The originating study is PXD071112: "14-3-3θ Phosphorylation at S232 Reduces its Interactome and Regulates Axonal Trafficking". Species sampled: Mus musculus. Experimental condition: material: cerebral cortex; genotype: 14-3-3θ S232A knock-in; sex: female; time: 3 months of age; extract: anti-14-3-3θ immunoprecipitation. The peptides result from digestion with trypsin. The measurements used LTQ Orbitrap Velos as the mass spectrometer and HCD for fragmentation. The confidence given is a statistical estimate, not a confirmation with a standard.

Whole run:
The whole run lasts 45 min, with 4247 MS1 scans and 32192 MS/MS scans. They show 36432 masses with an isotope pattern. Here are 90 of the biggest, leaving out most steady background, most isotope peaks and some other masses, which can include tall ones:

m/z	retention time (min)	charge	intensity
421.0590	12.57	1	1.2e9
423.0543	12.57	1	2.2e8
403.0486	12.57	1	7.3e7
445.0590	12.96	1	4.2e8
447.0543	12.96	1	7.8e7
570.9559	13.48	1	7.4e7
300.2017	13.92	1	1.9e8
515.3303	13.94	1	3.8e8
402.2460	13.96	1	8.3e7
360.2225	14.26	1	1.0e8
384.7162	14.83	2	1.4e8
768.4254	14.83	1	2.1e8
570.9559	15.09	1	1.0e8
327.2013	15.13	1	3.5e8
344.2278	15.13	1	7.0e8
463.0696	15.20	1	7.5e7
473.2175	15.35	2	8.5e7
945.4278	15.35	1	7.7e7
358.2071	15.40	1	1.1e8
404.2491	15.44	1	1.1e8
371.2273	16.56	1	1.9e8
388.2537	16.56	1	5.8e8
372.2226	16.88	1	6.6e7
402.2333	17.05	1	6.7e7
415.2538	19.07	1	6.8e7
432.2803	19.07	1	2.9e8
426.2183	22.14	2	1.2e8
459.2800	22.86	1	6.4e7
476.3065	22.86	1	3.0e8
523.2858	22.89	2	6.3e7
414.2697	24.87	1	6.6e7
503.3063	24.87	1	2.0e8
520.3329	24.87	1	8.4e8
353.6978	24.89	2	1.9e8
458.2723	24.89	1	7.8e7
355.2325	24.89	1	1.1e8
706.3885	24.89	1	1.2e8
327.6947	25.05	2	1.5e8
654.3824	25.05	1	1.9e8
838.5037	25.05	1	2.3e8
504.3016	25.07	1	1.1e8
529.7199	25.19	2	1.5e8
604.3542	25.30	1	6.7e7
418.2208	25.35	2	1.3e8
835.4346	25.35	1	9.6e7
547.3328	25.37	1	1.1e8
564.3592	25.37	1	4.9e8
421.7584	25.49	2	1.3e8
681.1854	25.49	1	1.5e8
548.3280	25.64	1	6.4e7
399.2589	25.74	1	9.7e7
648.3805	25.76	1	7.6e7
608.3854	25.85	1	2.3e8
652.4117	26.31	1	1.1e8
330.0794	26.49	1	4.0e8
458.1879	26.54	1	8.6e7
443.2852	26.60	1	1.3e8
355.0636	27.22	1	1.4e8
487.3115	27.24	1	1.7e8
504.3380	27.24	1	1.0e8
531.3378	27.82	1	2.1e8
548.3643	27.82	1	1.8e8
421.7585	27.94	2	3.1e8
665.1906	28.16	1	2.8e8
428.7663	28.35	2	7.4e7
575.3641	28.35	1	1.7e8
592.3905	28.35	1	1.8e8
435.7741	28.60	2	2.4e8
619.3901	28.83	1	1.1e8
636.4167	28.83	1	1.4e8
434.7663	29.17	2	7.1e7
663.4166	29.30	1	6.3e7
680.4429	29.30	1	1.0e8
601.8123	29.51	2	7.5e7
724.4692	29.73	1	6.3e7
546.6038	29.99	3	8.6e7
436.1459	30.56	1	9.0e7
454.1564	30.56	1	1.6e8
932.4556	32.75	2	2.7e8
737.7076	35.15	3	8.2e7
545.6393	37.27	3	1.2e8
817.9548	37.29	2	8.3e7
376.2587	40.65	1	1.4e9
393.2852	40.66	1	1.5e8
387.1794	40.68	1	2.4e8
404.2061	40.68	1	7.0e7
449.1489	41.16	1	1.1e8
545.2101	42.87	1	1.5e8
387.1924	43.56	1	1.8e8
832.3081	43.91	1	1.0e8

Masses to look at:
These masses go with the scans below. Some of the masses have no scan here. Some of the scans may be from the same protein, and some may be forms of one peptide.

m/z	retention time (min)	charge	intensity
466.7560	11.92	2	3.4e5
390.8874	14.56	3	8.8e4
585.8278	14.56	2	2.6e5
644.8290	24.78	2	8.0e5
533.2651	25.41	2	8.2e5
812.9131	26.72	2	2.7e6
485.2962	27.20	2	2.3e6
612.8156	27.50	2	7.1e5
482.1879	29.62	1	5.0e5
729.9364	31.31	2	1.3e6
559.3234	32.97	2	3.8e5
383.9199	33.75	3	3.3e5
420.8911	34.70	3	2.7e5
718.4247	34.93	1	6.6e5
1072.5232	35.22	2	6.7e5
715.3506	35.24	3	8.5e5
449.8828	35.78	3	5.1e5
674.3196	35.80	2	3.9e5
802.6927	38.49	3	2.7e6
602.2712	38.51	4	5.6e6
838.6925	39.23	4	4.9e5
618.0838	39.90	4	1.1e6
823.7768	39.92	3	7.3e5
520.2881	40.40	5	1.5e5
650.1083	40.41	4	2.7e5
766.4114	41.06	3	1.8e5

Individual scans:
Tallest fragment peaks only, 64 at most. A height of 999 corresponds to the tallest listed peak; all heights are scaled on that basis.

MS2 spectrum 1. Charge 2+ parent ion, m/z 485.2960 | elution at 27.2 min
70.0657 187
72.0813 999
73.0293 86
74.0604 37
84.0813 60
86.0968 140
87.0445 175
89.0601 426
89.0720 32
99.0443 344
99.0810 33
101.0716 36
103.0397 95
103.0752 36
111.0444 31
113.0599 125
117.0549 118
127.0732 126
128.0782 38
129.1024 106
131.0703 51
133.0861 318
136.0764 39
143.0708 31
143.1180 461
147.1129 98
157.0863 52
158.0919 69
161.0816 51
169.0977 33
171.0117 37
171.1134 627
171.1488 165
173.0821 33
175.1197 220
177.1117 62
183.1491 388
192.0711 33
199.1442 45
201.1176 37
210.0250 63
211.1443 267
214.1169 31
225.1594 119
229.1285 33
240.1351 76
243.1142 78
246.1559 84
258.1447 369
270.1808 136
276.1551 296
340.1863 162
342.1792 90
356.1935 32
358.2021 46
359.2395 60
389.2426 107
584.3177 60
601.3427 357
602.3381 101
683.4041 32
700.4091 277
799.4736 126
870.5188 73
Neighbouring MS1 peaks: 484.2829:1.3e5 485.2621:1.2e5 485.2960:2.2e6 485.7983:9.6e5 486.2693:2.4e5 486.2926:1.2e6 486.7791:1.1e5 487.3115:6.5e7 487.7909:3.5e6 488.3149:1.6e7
Interpretation: VAVVNQIAR
Conf.: almost certain
Annotated peaks:
immonium V 72.0813
immonium L/I 86.0968
immonium Q 101.0716
a2 143.1180
y1-NH3 158.0919
b2 171.1134
VV-CO internal 171.1488
y1 175.1197
VV internal 199.1442
VN internal 214.1169
y2-NH3 229.1285
y2 246.1559
b3 270.1808
VNQ internal 342.1792
NQI internal 356.1935
y3 359.2395
y5-NH3 584.3177
y5 601.3427
y6 700.4091
y7 799.4736
y8 870.5188

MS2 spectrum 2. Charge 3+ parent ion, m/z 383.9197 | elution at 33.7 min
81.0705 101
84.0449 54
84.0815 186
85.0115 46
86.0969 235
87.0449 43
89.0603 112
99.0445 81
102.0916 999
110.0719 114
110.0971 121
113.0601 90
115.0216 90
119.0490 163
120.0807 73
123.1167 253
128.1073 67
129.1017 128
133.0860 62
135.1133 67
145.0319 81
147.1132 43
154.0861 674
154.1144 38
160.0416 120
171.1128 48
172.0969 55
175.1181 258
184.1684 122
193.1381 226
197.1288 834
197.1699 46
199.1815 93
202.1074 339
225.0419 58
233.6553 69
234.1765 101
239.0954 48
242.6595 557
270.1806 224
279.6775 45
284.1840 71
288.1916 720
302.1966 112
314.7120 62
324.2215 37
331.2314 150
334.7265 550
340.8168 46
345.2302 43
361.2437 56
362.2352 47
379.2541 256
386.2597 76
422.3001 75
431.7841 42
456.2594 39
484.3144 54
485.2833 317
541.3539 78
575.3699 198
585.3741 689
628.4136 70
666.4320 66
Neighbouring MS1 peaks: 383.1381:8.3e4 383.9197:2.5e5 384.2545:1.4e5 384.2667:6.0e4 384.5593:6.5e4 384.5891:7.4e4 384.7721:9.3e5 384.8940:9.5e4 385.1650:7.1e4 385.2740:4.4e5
Interpretation: ILEKRHIIK
Conf.: about even
Annotated peaks:
immonium E-H2O 84.0449
immonium K-NH3 84.0815
immonium L/I 86.0969
immonium H 110.0719
y1-H2O 129.1017
y1 147.1132
a2 199.1815
b4-H2O++ 233.6553
b4++ 242.6595
b4 484.3144
y5 666.4320

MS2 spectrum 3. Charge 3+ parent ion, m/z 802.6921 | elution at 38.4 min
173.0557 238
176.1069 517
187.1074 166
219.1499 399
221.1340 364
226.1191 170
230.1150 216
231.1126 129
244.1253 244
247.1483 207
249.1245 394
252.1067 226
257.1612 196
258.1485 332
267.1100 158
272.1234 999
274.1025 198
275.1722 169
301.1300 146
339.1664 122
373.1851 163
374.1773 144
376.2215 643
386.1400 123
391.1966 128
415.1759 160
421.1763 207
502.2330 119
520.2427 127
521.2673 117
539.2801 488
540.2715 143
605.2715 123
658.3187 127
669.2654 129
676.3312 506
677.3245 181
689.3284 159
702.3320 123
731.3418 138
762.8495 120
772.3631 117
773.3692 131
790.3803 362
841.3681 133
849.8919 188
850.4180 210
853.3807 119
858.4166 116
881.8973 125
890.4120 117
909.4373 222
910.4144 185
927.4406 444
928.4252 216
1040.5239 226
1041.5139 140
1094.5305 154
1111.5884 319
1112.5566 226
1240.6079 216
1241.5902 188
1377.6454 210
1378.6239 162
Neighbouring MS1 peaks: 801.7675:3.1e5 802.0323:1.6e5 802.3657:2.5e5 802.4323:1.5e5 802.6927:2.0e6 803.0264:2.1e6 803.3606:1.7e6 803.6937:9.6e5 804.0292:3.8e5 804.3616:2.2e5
Interpretation: HM[+15.9949]TLDSFDAMFREANHNVSAP
Conf.: about even
Close rivals: HMTLDSFDAM[+15.9949]FREANHNVSAP [less likely]
Same sequence; the site is what is uncertain.
Annotated peaks under the best match:
y2 187.1074
y15++ 853.3807
y10 1094.5305
y11 1241.5902

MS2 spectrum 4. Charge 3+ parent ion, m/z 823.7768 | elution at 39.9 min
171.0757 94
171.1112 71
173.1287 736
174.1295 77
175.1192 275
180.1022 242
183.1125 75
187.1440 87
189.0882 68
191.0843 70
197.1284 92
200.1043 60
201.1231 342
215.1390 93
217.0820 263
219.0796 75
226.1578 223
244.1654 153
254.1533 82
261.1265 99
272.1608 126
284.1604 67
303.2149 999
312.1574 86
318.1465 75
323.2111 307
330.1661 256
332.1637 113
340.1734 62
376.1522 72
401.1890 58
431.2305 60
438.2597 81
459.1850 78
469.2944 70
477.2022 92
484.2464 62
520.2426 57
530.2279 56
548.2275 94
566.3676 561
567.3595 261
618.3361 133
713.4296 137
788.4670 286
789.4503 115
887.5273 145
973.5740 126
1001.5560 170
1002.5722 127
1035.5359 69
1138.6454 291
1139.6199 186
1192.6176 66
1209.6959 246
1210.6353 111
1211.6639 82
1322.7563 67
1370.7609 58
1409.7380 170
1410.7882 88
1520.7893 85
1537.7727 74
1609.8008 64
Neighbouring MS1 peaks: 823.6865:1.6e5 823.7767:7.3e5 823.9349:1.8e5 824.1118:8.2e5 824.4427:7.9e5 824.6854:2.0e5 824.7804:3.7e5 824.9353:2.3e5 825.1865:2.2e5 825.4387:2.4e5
Interpretation: TDLM[+15.9949]AVTLAQSLAHNVGIISDKR
Conf.: almost certain
Annotated peaks:
y1 175.1192
a2 189.0882
b2 217.0820
AVT internal 272.1608
y2 303.2149
b3-H2O 312.1574
M[+15.9949]AV internal 318.1465
b3 330.1661
LM[+15.9949]A internal 332.1637
DLM[+15.9949] internal 376.1522
LM[+15.9949]AV internal 431.2305
b4-H2O 459.1850
b4 477.2022
b5-H2O 530.2279
y6-H2O 713.4296
y7 788.4670
y8 887.5273
y10 1138.6454
y12 1322.7563

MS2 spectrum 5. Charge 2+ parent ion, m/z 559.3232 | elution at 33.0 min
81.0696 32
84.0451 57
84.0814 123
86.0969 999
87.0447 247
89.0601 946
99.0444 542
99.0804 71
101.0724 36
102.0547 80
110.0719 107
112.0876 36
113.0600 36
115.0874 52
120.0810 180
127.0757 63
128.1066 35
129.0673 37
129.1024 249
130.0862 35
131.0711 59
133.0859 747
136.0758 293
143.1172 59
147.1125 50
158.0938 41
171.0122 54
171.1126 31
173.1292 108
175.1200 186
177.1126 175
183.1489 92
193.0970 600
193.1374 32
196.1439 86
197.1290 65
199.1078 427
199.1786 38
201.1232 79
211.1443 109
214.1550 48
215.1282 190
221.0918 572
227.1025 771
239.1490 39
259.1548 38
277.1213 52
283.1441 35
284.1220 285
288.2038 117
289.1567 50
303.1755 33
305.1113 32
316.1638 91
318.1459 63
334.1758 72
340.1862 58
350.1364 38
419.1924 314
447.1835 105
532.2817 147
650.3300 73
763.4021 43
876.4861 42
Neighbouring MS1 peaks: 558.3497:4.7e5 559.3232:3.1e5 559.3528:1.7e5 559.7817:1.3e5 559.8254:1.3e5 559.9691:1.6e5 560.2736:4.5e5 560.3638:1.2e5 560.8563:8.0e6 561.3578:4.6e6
Interpretation: QILIAEFQR
Conf.: almost certain
Annotated peaks:
immonium E-H2O 84.0451
immonium L/I 86.0969
a1 101.0724
immonium E 102.0547
immonium R-NH3 112.0876
immonium F 120.0810
y1-NH3 158.0938
y1 175.1200
a2 214.1550
y2 303.1755
y5 650.3300
y6 763.4021
y7 876.4861

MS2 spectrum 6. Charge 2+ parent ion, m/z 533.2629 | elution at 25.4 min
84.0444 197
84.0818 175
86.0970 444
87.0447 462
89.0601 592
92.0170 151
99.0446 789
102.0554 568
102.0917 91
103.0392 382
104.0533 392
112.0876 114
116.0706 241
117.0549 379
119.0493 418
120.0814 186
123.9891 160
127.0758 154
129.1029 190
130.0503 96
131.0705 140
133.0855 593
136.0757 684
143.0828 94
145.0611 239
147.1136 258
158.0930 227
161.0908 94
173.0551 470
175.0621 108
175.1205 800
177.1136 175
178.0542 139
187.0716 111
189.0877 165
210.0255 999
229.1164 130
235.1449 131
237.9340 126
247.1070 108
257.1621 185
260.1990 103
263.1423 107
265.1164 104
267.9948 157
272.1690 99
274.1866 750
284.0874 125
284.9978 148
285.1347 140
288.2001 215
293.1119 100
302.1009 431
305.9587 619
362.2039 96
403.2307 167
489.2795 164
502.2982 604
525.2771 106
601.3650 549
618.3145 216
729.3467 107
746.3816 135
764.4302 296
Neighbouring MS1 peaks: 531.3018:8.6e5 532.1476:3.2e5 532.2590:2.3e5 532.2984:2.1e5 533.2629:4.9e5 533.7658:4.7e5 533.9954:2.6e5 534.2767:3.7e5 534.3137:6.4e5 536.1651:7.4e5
Interpretation: DGEYVVEVR
Conf.: almost certain
Annotated peaks:
immonium E-H2O 84.0444
immonium E 102.0554
immonium R-NH3 112.0876
immonium Y 136.0757
a2 145.0611
y1-NH3 158.0930
b2 173.0551
y1 175.1205
y2-NH3 257.1621
y2 274.1866
b3-H2O 284.0874
b3 302.1009
y3 403.2307
y4 502.2982
y5 601.3650
y6 764.4302

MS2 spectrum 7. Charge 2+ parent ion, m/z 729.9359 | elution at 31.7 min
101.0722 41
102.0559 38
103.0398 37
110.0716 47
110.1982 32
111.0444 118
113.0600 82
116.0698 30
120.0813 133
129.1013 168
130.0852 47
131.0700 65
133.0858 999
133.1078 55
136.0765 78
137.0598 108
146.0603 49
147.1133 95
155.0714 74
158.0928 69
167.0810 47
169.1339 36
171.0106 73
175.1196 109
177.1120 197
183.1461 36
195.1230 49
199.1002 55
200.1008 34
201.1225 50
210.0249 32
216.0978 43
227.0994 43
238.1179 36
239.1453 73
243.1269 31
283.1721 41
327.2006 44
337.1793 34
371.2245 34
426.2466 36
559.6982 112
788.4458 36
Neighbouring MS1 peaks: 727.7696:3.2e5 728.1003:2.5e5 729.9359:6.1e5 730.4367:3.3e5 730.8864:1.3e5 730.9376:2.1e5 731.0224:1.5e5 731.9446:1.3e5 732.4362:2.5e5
Interpretation: unknown

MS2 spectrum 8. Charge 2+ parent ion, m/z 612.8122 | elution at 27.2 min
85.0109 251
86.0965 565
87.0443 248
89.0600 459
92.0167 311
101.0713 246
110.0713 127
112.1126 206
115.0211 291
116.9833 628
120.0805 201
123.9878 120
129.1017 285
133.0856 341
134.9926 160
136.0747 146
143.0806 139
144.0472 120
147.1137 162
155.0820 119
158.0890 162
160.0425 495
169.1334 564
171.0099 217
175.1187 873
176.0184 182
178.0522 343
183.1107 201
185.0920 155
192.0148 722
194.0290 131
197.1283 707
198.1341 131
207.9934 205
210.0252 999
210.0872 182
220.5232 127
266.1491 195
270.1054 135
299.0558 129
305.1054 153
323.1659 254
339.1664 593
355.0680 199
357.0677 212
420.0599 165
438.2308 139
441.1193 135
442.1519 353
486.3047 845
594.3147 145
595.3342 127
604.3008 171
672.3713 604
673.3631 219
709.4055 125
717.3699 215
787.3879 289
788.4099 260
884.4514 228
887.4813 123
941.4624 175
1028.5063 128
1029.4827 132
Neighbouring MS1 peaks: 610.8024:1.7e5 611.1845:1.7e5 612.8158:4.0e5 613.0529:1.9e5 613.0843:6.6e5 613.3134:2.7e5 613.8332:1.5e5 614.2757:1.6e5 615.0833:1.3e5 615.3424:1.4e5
Interpretation: [+26.0157]-LGSGPDGEPTIR
Conf.: more likely than not
Annotated peaks:
immonium L/I 86.0965
a1 112.1126
a2 169.1334
y1 175.1187
b2 197.1283
b2 iso1 198.1341
b3-H2O 266.1491
b4-H2O 323.1659
b5 438.2308
y4 486.3047
prec-NH3++ 604.3008
y6 672.3713
y7 787.3879
y8 884.4514
y9 941.4624
y10 1028.5063

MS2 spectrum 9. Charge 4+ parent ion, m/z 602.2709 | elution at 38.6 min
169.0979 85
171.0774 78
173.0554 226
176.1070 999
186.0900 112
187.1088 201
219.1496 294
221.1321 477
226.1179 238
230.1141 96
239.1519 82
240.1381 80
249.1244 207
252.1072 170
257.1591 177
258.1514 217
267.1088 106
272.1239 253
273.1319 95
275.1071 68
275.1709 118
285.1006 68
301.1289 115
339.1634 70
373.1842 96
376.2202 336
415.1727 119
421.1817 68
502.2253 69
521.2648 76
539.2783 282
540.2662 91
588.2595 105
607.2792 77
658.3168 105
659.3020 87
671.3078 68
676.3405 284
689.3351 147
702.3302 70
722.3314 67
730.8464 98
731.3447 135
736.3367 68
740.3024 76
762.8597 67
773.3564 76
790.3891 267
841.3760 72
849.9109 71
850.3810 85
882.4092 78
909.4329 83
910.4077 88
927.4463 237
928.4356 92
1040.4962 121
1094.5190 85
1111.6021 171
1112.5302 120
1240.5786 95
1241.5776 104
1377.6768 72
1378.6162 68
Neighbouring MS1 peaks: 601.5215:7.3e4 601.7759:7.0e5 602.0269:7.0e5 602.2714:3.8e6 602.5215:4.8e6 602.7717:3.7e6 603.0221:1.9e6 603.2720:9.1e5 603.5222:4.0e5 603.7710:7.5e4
Interpretation: HM[+15.9949]TLDSFDAMFREANHNVSAP
Conf.: about even
Annotated peaks:
y2 187.1088
b2 285.1006
y6-NH3 607.2792
y13++ 722.3314
y10 1094.5190
y11 1241.5776

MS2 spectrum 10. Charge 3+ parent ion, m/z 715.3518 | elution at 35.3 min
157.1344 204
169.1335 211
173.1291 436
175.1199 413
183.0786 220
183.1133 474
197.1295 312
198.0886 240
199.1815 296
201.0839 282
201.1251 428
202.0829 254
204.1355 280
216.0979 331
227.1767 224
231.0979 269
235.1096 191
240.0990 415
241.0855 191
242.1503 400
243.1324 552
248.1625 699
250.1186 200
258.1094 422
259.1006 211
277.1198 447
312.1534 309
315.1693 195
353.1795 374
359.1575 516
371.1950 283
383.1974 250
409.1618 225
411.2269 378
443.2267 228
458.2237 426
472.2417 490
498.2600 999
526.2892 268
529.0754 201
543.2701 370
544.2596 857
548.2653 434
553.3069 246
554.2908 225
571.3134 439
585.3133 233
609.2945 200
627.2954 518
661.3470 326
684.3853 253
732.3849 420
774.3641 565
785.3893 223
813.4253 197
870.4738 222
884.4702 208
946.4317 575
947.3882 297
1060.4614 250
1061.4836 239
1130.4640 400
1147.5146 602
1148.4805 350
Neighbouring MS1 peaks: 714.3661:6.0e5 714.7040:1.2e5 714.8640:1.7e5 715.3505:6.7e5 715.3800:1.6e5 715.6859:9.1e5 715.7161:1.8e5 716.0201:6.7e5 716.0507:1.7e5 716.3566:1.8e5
Interpretation: VTEQLIEAISNGDFESYTK
Conf.: almost certain
Annotated peaks:
a2 173.1291
b2-H2O 183.1133
b2 201.1251
y2 248.1625
b3-H2O 312.1534
ISN internal 315.1693
TEQ internal 359.1575
EQL internal 371.1950
y3 411.2269
b4 458.2237
TEQL internal 472.2417
y4 498.2600
b5-H2O 553.3069
b5-NH3 554.2908
b5 571.3134
y5-H2O 609.2945
y5 627.2954
b6 684.3853
y6 774.3641
b7 813.4253
b8 884.4702
y8 946.4317
y9 1060.4614
y10-NH3 1130.4640

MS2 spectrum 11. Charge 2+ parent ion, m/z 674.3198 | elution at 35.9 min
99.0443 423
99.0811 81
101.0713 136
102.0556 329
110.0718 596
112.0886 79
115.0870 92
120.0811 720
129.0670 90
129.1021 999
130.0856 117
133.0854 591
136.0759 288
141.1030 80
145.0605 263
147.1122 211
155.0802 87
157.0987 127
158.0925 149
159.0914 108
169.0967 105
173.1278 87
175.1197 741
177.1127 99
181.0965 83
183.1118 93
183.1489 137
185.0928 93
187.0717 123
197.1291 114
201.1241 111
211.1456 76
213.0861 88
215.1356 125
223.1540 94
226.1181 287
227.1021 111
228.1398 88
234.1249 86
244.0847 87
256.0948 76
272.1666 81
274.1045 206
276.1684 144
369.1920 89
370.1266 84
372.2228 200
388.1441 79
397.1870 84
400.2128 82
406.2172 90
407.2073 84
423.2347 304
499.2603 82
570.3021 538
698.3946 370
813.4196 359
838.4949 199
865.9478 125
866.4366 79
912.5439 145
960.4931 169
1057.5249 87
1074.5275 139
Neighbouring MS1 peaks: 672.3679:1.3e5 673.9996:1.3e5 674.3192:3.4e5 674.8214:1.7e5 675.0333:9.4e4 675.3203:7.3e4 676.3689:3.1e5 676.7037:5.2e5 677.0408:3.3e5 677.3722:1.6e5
Interpretation: SGENFDKFFTR
Conf.: almost certain
Annotated peaks:
immonium E 102.0556
immonium F 120.0811
b2 145.0605
y1-NH3 158.0925
y1 175.1197
b3-H2O 256.0948
b3 274.1045
y2 276.1684
b4 388.1441
y3 423.2347
y4 570.3021
y5 698.3946
y6 813.4196
y7 960.4931
y8-NH3 1057.5249
y8 1074.5275

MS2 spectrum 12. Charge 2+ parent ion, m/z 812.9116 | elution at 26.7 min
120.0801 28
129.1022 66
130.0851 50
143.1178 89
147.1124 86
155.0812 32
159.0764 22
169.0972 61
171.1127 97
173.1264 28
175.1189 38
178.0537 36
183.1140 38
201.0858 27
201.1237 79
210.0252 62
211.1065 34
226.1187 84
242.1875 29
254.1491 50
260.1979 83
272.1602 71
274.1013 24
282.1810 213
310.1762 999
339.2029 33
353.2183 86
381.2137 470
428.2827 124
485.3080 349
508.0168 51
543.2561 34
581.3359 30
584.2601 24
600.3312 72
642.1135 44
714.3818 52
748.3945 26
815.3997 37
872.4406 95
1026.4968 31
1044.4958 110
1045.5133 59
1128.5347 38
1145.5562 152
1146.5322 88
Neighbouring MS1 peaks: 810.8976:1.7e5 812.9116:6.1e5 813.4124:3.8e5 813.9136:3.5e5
Interpretation: [-17.0265]-QVVAVTGDGTNDGPALK
Conf.: almost certain
Annotated peaks:
y1-H2O 129.1022
y1-NH3 130.0851
VA-CO internal 143.1178
y1 147.1124
GP internal 155.0812
TG internal 159.0764
PA internal 169.0972
VA internal 171.1127
VT-CO internal 173.1264
a2 183.1140
VT internal 201.1237
b2 211.1065
GPA internal 226.1187
y2-H2O 242.1875
AVT-H2O internal 254.1491
y2 260.1979
AVT internal 272.1602
TGD internal 274.1013
a3 282.1810
b3 310.1762
GPAL internal 339.2029
a4 353.2183
b4 381.2137
y4 428.2827
y5 485.3080
b6 581.3359
y6 600.3312
y7 714.3818
y16-H2O++ 748.3945
y9 872.4406
y11-H2O 1026.4968
y11 1044.4958
y12-NH3 1128.5347
y12 1145.5562

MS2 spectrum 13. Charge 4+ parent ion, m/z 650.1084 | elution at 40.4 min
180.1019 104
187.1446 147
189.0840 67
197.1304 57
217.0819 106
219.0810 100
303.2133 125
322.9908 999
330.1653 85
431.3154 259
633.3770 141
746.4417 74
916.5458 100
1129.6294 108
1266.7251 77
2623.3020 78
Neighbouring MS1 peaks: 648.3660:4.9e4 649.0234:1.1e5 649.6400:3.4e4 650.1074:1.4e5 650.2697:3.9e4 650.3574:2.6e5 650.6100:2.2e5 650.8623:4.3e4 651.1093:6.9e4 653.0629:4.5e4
Relative to scan 4, this peptide measures about 128.10 Da heavier. Shared peaks include that scan's b2 and b3. Shifted by that mass: that scan's y1 to 303.2133 (y2 here), y2 to 431.3154 (y3 here), y7 to 916.5458 (y8 here), y10 to 1266.7251 (y11 here).
Interpretation: TDLM[+15.9949]AVTLAQSLAHNVGIISDKRK
Conf.: highly likely
Annotated peaks:
a2 189.0840
b2 217.0819
y2 303.2133
b3 330.1653
y3 431.3154
y5 633.3770
y6 746.4417
y8 916.5458
y11 1266.7251

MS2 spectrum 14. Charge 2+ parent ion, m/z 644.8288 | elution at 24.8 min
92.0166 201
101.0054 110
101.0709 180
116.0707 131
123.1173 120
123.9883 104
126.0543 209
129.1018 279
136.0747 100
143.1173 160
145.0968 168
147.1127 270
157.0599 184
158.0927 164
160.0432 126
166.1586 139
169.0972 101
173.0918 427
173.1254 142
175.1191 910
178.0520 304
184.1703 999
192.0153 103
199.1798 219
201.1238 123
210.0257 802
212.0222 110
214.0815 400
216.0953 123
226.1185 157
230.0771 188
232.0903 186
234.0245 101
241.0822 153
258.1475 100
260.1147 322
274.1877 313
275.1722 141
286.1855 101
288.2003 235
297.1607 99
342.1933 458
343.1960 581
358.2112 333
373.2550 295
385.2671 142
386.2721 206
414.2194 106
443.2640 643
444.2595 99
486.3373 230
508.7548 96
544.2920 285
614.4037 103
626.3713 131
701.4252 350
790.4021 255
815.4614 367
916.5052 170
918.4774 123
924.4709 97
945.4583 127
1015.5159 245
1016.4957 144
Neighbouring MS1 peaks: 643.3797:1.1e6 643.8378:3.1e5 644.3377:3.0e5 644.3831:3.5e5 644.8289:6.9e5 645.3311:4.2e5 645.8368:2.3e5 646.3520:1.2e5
Interpretation: [+42.0106]-TDNTNSQLVVR
Conf.: almost certain
Annotated peaks:
immonium Q 101.0709
a1 116.0707
y1-NH3 158.0927
y1 175.1191
b2-H2O 241.0822
y2 274.1877
y3 373.2550
y4 486.3373
y5 614.4037
y6 701.4252
y7 815.4614
y8 916.5052

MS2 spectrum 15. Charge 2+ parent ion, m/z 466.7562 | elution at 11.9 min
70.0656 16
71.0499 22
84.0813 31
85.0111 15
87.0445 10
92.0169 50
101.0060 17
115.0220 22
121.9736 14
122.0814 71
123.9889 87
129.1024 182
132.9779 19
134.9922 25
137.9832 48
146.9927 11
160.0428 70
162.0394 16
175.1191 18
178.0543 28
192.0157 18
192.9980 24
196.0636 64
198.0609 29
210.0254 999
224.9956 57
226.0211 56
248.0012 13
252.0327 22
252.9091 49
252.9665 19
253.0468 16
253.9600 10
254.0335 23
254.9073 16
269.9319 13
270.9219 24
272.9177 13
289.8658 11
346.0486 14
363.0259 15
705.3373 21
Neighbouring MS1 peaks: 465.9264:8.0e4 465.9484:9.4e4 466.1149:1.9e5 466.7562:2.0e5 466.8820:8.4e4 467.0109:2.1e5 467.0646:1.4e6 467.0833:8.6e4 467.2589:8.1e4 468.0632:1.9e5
Interpretation: VKPTSDASK
Conf.: about even
Annotated peaks:
immonium P 70.0656
immonium K-NH3 84.0813
y1-H2O 129.1024
y7 705.3373

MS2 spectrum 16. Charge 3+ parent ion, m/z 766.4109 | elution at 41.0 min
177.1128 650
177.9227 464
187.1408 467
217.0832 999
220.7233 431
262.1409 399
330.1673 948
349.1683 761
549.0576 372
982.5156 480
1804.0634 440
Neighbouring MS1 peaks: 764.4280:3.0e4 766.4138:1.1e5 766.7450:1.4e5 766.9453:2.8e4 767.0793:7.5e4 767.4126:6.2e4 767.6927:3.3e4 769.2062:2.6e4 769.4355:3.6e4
Interpretation: TDLMAVTLAQSLAHNVGIISDK
Conf.: about even
Annotated peaks:
b2 217.0832
y2 262.1409
b3 330.1673
y3 349.1683

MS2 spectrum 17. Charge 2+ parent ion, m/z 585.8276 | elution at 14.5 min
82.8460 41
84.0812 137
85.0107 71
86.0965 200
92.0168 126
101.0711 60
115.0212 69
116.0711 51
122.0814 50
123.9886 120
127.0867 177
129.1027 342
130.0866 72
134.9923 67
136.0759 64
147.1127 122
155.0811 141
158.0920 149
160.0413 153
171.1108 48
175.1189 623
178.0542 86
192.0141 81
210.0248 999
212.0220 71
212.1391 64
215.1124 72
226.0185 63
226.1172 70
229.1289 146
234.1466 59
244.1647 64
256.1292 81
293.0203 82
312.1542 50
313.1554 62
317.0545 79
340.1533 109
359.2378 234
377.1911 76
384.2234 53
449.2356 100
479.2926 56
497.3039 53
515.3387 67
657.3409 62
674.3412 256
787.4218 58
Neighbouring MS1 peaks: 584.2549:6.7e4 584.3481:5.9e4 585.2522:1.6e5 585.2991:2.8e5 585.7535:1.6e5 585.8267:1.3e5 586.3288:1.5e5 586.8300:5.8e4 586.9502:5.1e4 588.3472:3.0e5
Interpretation: GPTKLPQSQSK
Conf.: almost certain
Annotated peaks:
immonium K-NH3 84.0812
immonium L/I 86.0965
immonium Q 101.0711
a2 127.0867
y1-H2O 129.1027
y1-NH3 130.0866
y1 147.1127
b2 155.0811
y2 234.1466
b3 256.1292
b4 384.2234
y4 449.2356
b5-H2O 479.2926
b5 497.3039
y6 674.3412
y7 787.4218

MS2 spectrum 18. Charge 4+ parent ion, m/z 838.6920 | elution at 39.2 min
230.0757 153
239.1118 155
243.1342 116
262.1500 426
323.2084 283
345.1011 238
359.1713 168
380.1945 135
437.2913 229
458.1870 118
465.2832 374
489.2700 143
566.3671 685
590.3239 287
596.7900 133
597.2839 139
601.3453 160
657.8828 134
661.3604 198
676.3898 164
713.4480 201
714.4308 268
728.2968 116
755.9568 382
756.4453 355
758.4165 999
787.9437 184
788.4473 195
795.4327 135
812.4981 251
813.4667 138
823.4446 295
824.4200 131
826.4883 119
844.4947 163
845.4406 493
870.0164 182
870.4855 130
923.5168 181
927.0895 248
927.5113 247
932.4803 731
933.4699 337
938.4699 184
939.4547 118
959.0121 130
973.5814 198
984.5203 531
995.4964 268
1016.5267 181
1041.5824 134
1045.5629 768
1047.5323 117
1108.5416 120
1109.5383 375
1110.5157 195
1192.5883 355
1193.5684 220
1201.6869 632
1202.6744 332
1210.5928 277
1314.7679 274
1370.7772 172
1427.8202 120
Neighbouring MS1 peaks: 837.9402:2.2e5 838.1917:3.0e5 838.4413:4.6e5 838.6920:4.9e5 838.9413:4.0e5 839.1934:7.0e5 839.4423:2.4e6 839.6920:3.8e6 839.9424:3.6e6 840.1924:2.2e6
Interpretation: not identified

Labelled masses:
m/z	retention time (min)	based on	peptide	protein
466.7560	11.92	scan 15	VKPTSDASK (uncertain)	Map6, if the peptide is right
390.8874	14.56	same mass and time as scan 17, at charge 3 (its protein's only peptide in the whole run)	GPTKLPQSQSK	Pak5 (rests on one peptide)
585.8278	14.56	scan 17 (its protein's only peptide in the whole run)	GPTKLPQSQSK	Pak5 (rests on one peptide)
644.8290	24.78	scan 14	[+42.0106]-TDNTNSQLVVR	Arhgef7
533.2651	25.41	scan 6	DGEYVVEVR	Cntn1
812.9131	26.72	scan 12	[-17.0265]-QVVAVTGDGTNDGPALK	Atp2b2 (or a close relative)
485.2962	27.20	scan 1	VAVVNQIAR	Sptbn1
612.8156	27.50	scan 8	[+26.0157]-LGSGPDGEPTIR (uncertain)	Prkcg, if the peptide is right
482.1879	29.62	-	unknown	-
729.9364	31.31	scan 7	unknown	-
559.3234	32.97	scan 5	QILIAEFQR	Hdac4
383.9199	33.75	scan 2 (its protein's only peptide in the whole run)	ILEKRHIIK (only a guess)	Pdpk1, if the peptide is right (rests on one peptide)
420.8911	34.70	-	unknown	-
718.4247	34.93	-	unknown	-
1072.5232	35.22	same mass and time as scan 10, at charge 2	VTEQLIEAISNGDFESYTK	Camk2a
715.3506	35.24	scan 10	VTEQLIEAISNGDFESYTK	Camk2a
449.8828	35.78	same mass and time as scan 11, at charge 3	SGENFDKFFTR	Prkcg
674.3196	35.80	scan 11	SGENFDKFFTR	Prkcg
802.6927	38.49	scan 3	HM[+15.9949]TLDSFDAMFREANHNVSAP (only a guess)	Cyfip2, if the peptide is right
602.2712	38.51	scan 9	HM[+15.9949]TLDSFDAMFREANHNVSAP (only a guess)	Cyfip2, if the peptide is right
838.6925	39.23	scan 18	unknown	-
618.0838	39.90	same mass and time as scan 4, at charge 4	TDLM[+15.9949]AVTLAQSLAHNVGIISDKR	Adam22
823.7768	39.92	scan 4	TDLM[+15.9949]AVTLAQSLAHNVGIISDKR	Adam22
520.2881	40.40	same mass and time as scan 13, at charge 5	TDLM[+15.9949]AVTLAQSLAHNVGIISDKRK	Adam22
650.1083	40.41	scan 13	TDLM[+15.9949]AVTLAQSLAHNVGIISDKRK	Adam22
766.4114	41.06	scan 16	TDLMAVTLAQSLAHNVGIISDK (uncertain)	Adam22, if the peptide is right

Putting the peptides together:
- Scans 4 and 13: 2 peptides of Disintegrin and metalloproteinase domain-containing protein 22 (Adam22, Q9R1V6). These scans cover residues 361-384 of its 904 residues. Scan 16 may belong here too.